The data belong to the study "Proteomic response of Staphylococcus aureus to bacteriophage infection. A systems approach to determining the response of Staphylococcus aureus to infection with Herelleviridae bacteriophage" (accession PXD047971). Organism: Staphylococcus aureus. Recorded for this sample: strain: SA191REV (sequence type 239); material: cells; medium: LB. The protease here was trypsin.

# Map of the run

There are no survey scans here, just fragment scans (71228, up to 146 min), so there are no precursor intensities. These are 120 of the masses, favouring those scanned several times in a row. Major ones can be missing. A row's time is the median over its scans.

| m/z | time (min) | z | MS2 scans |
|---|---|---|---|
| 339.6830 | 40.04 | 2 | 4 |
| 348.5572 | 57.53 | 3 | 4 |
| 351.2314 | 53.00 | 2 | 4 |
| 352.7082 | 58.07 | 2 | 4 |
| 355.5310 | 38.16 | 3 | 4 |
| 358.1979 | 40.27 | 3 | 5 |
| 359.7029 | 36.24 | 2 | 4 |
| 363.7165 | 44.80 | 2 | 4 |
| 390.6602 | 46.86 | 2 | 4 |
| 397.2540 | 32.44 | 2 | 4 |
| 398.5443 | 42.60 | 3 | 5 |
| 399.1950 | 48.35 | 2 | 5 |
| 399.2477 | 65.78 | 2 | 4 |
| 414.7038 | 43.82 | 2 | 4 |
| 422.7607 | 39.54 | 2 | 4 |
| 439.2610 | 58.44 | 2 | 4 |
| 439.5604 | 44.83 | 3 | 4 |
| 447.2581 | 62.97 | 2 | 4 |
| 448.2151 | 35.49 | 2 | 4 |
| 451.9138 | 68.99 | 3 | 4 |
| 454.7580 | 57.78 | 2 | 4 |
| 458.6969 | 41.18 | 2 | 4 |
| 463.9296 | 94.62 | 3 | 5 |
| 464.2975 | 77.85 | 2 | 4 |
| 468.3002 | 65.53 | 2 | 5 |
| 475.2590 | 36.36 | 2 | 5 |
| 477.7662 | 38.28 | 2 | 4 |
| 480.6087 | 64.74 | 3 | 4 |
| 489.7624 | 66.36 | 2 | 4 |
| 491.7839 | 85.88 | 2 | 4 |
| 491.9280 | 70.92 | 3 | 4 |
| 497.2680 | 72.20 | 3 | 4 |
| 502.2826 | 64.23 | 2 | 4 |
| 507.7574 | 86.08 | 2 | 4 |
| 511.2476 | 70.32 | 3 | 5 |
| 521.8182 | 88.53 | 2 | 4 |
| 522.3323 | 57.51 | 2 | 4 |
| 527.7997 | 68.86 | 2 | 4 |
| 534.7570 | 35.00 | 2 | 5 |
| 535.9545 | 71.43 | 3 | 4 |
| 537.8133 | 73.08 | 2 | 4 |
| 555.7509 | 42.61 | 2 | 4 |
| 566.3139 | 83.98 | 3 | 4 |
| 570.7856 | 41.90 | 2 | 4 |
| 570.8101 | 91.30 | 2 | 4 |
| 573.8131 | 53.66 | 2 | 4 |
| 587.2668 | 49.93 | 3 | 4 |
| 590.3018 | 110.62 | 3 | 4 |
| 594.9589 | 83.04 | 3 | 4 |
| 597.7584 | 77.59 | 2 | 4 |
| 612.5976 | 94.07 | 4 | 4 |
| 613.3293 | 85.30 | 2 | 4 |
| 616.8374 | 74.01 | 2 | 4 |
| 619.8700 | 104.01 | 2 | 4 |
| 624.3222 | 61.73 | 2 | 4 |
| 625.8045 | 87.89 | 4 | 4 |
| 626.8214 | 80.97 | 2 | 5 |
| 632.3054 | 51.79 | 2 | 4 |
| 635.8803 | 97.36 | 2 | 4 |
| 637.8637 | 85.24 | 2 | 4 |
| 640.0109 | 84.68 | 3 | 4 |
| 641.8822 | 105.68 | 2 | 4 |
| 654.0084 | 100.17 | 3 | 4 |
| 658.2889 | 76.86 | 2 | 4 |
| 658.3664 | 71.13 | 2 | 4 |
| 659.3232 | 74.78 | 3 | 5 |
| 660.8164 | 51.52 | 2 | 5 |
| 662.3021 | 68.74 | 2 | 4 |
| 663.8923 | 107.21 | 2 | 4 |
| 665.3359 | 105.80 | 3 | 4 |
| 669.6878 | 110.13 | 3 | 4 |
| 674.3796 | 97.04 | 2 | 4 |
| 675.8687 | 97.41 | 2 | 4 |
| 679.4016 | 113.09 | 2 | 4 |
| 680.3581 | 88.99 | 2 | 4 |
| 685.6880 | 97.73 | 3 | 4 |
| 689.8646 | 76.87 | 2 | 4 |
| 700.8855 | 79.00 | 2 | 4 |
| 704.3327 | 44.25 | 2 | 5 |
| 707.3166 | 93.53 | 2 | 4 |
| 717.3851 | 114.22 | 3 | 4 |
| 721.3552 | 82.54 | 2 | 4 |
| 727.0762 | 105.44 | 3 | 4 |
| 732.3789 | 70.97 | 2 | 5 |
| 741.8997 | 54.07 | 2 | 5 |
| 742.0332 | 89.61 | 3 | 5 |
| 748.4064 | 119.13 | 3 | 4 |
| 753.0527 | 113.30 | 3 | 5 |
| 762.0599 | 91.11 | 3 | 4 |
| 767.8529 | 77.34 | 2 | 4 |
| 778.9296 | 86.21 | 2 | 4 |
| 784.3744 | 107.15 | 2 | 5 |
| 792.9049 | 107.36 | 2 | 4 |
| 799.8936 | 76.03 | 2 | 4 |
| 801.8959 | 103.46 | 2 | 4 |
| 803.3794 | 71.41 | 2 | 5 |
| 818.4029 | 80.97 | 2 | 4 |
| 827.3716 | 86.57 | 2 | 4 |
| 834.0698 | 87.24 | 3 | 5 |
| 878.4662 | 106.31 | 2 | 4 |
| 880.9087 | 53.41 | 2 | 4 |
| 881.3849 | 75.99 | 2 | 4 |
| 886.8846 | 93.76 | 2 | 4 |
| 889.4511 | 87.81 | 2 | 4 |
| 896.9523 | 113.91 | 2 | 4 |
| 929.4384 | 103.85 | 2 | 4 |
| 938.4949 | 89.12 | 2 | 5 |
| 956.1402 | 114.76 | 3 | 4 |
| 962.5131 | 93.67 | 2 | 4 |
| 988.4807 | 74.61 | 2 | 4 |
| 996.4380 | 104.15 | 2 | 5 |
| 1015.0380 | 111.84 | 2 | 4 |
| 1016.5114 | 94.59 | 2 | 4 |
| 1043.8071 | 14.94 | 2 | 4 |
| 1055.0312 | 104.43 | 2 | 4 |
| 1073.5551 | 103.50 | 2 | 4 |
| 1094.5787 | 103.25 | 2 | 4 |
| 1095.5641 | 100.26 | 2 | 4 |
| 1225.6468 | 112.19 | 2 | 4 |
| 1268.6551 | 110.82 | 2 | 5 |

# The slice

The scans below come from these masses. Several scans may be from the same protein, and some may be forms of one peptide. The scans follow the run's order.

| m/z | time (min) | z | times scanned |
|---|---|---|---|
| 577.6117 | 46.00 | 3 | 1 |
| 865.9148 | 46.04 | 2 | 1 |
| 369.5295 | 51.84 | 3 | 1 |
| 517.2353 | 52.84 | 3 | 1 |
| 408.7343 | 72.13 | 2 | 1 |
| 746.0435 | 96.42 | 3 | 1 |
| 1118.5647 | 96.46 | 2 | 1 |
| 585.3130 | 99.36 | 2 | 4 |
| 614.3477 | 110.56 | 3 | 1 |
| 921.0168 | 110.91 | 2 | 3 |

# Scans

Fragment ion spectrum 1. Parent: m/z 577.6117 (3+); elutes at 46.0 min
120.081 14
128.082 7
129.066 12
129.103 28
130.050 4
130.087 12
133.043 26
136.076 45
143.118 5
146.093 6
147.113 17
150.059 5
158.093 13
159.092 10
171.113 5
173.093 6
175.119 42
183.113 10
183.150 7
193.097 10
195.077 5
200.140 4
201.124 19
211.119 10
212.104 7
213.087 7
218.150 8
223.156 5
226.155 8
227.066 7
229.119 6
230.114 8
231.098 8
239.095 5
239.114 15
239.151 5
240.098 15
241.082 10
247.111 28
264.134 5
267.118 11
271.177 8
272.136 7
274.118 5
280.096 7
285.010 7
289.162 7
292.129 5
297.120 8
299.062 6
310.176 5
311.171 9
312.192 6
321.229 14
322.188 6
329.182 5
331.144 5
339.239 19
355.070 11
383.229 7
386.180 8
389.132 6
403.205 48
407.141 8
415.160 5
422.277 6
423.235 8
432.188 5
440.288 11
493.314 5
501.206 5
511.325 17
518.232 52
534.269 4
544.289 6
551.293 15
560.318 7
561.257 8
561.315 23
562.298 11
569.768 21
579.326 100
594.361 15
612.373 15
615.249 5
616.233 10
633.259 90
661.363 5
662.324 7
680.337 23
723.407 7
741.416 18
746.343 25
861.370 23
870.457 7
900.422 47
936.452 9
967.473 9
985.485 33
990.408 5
Assigned peaks:
175.119: y1 +R
289.162: y2 +N
403.205: y3 +N
518.232: y4 +D
633.259: y5 +D
746.343: y6 +L
861.370: y7 +D
990.408: y8 +E
226.155: b2 +KP
339.239: b3 +I
440.288: b4 +T
511.325: b5 +A
612.373: b6 +T
741.416: b7 +E
870.457: b8 +E
985.485: b9 +D
158.093: y1-NH3
272.136: y2-NH3
386.180: y3-NH3
501.206: y4-NH3
615.249: y5-H2O
616.233: y5-NH3
321.229: b3-H2O
422.277: b4-H2O
493.314: b5-H2O
594.361: b6-H2O
723.407: b7-H2O
967.473: b9-H2O
312.192: int PIT
383.229: int PITA
Leading candidate: KPITATEEDLDDNNR
Est. probability: 99%
From: Ribosomal RNA small subunit methyltransferase H (rsmH, P60485)

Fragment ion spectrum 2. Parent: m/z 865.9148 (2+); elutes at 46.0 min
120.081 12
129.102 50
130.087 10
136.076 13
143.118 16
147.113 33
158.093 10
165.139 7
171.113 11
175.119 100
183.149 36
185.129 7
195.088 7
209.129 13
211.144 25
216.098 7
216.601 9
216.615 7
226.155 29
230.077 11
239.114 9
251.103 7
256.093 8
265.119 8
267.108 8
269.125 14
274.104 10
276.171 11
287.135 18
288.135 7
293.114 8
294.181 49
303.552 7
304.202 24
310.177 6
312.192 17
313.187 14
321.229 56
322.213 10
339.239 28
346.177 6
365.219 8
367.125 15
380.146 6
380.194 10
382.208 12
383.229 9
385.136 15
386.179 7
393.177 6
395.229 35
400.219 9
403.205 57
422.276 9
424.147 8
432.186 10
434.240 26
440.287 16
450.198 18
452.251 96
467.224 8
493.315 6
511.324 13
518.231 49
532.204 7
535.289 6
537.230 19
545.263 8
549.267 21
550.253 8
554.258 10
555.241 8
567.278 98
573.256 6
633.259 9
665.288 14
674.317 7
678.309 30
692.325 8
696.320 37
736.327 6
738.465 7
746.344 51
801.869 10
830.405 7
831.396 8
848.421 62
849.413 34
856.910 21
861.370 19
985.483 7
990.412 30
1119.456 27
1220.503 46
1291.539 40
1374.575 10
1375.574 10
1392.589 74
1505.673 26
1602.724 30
Same neutral mass as scan 1, at another charge and at about the same time. Shared peaks include scan 1's b9, y1, y3, y4, y5, y6, y7 and y8.
Assigned peaks:
175.119: y1 +R
403.205: y3 +NN
518.231: y4 +D
633.259: y5 +D
746.344: y6 +L
861.370: y7 +D
990.412: y8 +E
1119.456: y9 +E
1220.503: y10 +T
1291.539: y11 +A
1392.589: y12 +T
1505.673: y13 +I
1602.724: y14 +P
801.869: y14^2+
226.155: b2 +KP
339.239: b3 +I
440.287: b4 +T
511.324: b5 +A
985.483: b9
158.093: y1-NH3
386.179: y3-NH3
1374.575: y12-H2O
1375.574: y12-NH3
209.129: b2-NH3
321.229: b3-H2O
322.213: b3-NH3
422.276: b4-H2O
493.315: b5-H2O
856.910: precursor-H2O^2+
183.149: int PI-CO
211.144: int PI
230.077: int DN
294.181: int PIT-H2O
312.192: int PIT
383.229: int PITA
Leading candidate: KPITATEEDLDDNNR
Est. probability: 99%
From: Ribosomal RNA small subunit methyltransferase H (rsmH, P60485)

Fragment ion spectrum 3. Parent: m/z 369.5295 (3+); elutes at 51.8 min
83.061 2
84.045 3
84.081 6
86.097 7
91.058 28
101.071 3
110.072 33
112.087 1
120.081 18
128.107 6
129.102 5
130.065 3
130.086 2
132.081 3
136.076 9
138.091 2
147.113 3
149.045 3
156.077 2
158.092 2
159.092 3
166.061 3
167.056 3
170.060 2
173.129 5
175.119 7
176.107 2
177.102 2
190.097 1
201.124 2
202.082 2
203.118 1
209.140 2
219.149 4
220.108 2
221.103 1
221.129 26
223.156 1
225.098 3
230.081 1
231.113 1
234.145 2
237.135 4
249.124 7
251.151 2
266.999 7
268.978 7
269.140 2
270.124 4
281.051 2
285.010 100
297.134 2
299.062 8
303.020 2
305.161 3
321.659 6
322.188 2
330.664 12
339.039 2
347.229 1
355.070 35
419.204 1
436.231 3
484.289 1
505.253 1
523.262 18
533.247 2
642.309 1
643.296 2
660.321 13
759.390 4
Assigned peaks:
175.119: y1 +R
322.188: y2 +F
436.231: y3 +N
523.262: y4 +S
660.321: y5 +H
330.664: y5^2+
759.390: y6 +V
201.124: b2 +VT
158.092: y1-NH3
305.161: y2-NH3
419.204: y3-NH3
505.253: y4-H2O
642.309: y5-H2O
643.296: y5-NH3
321.659: y5-H2O^2+
173.129: a2
110.072: immonium H
112.087: immonium R-NH3
120.081: immonium F
Leading candidate: VTFVHSNFR
Est. probability: 99%
From: Ribosomal RNA small subunit methyltransferase H (rsmH, P60485)

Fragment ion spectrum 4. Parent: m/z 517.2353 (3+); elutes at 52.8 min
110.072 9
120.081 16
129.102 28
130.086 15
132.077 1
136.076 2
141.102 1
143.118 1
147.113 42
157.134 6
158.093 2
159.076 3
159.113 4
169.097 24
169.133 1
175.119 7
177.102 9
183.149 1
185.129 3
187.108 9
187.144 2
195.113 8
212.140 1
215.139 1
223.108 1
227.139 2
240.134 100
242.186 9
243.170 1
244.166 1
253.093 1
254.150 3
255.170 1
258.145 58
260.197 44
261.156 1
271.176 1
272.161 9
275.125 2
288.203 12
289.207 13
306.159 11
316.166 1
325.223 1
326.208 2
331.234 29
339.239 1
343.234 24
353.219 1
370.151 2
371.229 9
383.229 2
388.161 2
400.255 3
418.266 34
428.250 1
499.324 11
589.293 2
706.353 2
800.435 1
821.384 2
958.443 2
Assigned peaks:
175.119: y1 +R
306.159: y2 +M
706.353: y6
821.384: y7 +D
958.443: y8 +H
158.093: y1-NH3
177.102: a2
110.072: immonium H
120.081: immonium F
136.076: immonium Y
Leading candidate: GFSYHHDATLDMR
Est. probability: 90%
From: Ribosomal RNA small subunit methyltransferase H (rsmH, P60485)

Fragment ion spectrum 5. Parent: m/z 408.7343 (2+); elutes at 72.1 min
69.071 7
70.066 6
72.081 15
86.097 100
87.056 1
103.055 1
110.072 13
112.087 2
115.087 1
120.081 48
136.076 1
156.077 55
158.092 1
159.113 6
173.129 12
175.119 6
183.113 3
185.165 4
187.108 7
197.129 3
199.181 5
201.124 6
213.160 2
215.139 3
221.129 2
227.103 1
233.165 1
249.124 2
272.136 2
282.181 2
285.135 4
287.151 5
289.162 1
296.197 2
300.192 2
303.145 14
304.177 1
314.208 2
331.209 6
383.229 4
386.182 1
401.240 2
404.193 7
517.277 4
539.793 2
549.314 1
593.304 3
Assigned peaks:
156.077: y1 +H
303.145: y2 +F
404.193: y3 +T
517.277: y4 +I
201.124: b2 +IS
300.192: b3 +V
285.135: y2-H2O
386.182: y3-H2O
183.113: b2-H2O
282.181: b3-H2O
173.129: a2
159.113: int SV-CO
185.165: int VI-CO
187.108: int SV
197.129: int IT-H2O
213.160: int VI
215.139: int IT
221.129: int TF-CO
249.124: int TF
296.197: int VIT-H2O
314.208: int VIT
401.240: int SVIT
72.081: immonium V
86.097: immonium L/I
110.072: immonium H
120.081: immonium F
Leading candidate: ISVITFH
Est. probability: 95%
From: Ribosomal RNA small subunit methyltransferase H (rsmH, P60485)

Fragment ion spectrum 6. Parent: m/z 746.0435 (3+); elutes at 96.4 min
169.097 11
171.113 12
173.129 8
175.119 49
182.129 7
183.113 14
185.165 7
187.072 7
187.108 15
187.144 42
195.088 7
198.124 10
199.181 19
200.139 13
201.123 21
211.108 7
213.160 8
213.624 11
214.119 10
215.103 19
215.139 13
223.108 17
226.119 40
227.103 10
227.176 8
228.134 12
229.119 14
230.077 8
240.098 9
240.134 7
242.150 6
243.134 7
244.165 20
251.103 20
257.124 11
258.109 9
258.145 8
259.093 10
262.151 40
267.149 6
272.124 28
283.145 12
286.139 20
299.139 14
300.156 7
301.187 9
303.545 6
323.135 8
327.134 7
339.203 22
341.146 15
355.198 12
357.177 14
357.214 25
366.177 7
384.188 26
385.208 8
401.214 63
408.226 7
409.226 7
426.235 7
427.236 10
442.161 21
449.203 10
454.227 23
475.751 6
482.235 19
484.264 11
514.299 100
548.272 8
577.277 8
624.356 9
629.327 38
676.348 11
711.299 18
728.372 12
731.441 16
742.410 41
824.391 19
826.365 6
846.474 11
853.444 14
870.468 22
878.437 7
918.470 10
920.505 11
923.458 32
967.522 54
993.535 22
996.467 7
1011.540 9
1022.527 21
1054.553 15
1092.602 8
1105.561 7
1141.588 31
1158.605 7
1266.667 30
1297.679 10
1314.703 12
Assigned peaks:
175.119: y1 +R
401.214: y3 +PE
514.299: y4 +I
629.327: y5 +D
742.410: y6 +L
870.468: y7 +Q
967.522: y8 +P
484.264: y8^2+
1054.553: y9 +S
1141.588: y10 +S
1297.679: y12 +GV
215.103: b2 +VD
272.124: b3 +G
385.208: b4 +I
548.272: b5 +Y
826.365: b7 +YD
996.467: b9 +LG
384.188: y3-NH3
853.444: y7-NH3
475.751: y8-NH3^2+
187.108: a2
357.214: a4
286.139: int DGI
339.203: int PQL
357.177: int QLD
426.235: int SPQL
442.161: int YYD
449.203: int DGIY
454.227: int PQLD
Leading candidate: VDGIYYDLGVSSPQLDIPER
Est. probability: 99%
From: Ribosomal RNA small subunit methyltransferase H (rsmH, P60485)

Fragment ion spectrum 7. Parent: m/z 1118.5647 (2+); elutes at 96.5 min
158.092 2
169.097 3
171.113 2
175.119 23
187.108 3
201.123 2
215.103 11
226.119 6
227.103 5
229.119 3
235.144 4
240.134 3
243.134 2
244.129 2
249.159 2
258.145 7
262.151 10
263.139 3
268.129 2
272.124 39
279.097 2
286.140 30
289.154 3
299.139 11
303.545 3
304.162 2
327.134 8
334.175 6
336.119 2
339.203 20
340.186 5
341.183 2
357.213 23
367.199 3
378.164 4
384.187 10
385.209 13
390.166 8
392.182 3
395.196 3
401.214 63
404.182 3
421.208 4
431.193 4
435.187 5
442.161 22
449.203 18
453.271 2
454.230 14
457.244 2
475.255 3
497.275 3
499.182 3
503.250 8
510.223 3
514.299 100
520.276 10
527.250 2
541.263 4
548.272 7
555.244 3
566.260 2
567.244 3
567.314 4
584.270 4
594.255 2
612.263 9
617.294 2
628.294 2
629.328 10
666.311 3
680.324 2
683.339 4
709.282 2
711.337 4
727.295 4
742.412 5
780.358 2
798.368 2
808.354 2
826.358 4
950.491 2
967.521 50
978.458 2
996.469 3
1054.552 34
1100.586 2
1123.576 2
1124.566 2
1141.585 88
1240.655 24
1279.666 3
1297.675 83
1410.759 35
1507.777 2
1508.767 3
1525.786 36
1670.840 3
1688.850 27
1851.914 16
The same neutral mass as scan 6, in a different charge state and at about the same time. Recurring here: that scan's y3, y4, y5, y6, y8, y9, y10 and y12.
Assigned peaks:
175.119: y1 +R
304.162: y2 +E
401.214: y3 +P
514.299: y4 +I
629.328: y5 +D
742.412: y6 +L
967.521: y8 +PQ
1054.552: y9 +S
1141.585: y10 +S
1240.655: y11 +V
1297.675: y12 +G
1410.759: y13 +L
1525.786: y14 +D
1688.850: y15 +Y
1851.914: y16 +Y
215.103: b2 +VD
272.124: b3 +G
385.209: b4 +I
548.272: b5 +Y
711.337: b6 +Y
826.358: b7 +D
996.469: b9 +LG
158.092: y1-NH3
384.187: y3-NH3
497.275: y4-NH3
950.491: y8-NH3
1123.576: y10-H2O
1124.566: y10-NH3
1279.666: y12-H2O
1507.777: y14-H2O
1508.767: y14-NH3
1670.840: y15-H2O
367.199: b4-H2O
808.354: b7-H2O
978.458: b9-H2O
187.108: a2
244.129: a3
357.213: a4
520.276: a5
683.339: a6
798.368: a7
171.113: int GI
201.123: int DL-CO
226.119: int PQ
227.103: int PE
229.119: int DL
279.097: int YD
286.140: int DGI
299.139: int YY-CO
327.134: int YY
334.175: int GIY
339.203: int PQL
340.186: int IPE
392.182: int YDL
442.161: int YYD
449.203: int DGIY
454.230: int PQLD
555.244: int IYYD
567.314: int PQLDI
Leading candidate: VDGIYYDLGVSSPQLDIPER
Est. probability: 99%
From: Ribosomal RNA small subunit methyltransferase H (rsmH, P60485)

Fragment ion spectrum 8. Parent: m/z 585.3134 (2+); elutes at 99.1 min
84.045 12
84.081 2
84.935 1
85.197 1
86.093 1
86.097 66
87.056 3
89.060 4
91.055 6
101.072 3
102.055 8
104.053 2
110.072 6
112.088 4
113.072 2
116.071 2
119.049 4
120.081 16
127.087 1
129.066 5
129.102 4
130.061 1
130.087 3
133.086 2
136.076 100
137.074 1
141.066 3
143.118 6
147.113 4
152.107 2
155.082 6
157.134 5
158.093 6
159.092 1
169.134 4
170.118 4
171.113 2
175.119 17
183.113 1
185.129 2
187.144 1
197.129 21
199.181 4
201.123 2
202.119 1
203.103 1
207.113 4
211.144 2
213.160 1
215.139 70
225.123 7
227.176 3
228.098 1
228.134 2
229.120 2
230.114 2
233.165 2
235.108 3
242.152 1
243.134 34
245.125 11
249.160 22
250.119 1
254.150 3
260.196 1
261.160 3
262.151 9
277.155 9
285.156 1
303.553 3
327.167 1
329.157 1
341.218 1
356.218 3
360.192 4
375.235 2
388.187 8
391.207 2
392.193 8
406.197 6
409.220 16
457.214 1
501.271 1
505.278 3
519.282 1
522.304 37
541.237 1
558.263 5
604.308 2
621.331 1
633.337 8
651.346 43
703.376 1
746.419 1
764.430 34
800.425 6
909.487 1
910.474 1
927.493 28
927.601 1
Assigned peaks:
147.113: y1 +K
260.196: y2 +L
651.346: y5 +NNY
764.430: y6 +I
927.493: y7 +Y
243.134: b2 +EI
406.197: b3 +Y
519.282: b4 +I
129.102: y1-H2O
130.087: y1-NH3
910.474: y7-NH3
225.123: b2-H2O
388.187: b3-H2O
501.271: b4-H2O
102.055: a1
215.139: a2
228.134: int IN
249.160: int IY-CO
277.155: int IY
84.045: immonium E-H2O
84.081: immonium K-NH3
86.097: immonium L/I
87.056: immonium N
136.076: immonium Y
Leading candidate: EIYINNYLK
Est. probability: 65%

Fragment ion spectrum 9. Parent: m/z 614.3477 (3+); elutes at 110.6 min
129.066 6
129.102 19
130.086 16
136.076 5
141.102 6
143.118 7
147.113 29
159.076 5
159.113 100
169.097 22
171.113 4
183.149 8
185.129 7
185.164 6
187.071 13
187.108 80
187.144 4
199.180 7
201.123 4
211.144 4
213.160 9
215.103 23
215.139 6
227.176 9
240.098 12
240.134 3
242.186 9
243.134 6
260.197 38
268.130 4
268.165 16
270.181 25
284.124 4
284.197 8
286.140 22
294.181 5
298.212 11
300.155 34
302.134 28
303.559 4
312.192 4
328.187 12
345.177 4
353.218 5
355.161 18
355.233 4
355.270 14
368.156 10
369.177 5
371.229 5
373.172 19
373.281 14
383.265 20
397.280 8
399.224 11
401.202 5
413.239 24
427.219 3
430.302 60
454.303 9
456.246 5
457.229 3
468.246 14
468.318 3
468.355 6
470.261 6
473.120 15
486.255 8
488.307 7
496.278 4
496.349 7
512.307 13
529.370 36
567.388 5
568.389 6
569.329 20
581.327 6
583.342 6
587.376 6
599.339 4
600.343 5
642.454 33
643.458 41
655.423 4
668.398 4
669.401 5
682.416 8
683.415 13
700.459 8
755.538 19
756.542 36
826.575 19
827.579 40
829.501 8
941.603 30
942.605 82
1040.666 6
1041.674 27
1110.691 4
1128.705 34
Assigned peaks:
147.113: y1 +K
260.197: y2 +I
373.281: y3 +I
187.144: y3^2+
488.307: y4 +D
587.376: y5 +V
700.459: y6 +L
829.501: y7 +E
129.102: y1-H2O
130.086: y1-NH3
242.186: y2-H2O
355.270: y3-H2O
240.098: b2-H2O
368.156: b3-H2O
Leading candidate: EQQPITTTLELVDIIK
Est. probability: 99%
From: Ribosomal RNA small subunit methyltransferase H (rsmH, P60485)

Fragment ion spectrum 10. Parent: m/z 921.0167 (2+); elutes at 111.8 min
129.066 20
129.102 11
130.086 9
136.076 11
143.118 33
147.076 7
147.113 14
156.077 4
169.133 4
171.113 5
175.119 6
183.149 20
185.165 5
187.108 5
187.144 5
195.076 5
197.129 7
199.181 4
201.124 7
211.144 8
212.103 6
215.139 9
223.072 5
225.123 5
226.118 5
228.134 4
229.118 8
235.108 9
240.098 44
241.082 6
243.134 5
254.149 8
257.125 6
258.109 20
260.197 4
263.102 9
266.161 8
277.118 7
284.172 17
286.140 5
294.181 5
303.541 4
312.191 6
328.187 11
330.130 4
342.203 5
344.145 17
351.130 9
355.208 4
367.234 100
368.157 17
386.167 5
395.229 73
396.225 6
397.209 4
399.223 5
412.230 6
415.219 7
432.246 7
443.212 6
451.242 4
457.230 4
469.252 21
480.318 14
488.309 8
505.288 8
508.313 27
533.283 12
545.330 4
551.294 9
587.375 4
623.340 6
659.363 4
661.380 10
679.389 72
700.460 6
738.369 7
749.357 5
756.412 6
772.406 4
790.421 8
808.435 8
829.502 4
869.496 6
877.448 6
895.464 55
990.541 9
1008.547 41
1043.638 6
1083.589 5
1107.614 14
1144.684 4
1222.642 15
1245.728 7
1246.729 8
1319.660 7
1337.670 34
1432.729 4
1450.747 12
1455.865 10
Same neutral mass as scan 9, at another charge. The peaks in common include that scan's y1, y2, y4, y5, y6 and y7.
Assigned peaks:
147.113: y1 +K
260.197: y2 +I
488.309: y4 +DI
587.375: y5 +V
700.460: y6 +L
829.502: y7 +E
1043.638: y9 +TL
1144.684: y10 +T
1245.728: y11 +T
1455.865: y13 +PI
258.109: b2 +EQ
386.167: b3 +Q
129.102: y1-H2O
130.086: y1-NH3
240.098: b2-H2O
241.082: b2-NH3
368.157: b3-H2O
1450.747: b13-H2O
1246.729: y11 isotope
Leading candidate: EQQPITTTLELVDIIK
Est. probability: 99%
From: Ribosomal RNA small subunit methyltransferase H (rsmH, P60485)

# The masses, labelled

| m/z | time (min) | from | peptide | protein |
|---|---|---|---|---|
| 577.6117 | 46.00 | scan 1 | KPITATEEDLDDNNR | rsmH |
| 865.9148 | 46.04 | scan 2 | KPITATEEDLDDNNR | rsmH |
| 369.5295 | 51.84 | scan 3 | VTFVHSNFR | rsmH |
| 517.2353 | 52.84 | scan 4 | GFSYHHDATLDMR | rsmH |
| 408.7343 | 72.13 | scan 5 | ISVITFH | rsmH |
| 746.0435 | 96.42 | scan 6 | VDGIYYDLGVSSPQLDIPER | rsmH |
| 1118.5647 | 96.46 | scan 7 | VDGIYYDLGVSSPQLDIPER | rsmH |
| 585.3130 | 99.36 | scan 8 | EIYINNYLK (uncertain) | - |
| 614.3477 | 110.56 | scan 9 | EQQPITTTLELVDIIK | rsmH |
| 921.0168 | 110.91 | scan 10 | EQQPITTTLELVDIIK | rsmH |

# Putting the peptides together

- Scans 1, 2, 3, 4, 5, 6, 7, 9 and 10: 6 peptides of Ribosomal RNA small subunit methyltransferase H (rsmH, P60485). These scans cover residues 72-80, 94-126, 172-187, 237-243 and 284-298 of its 311 residues.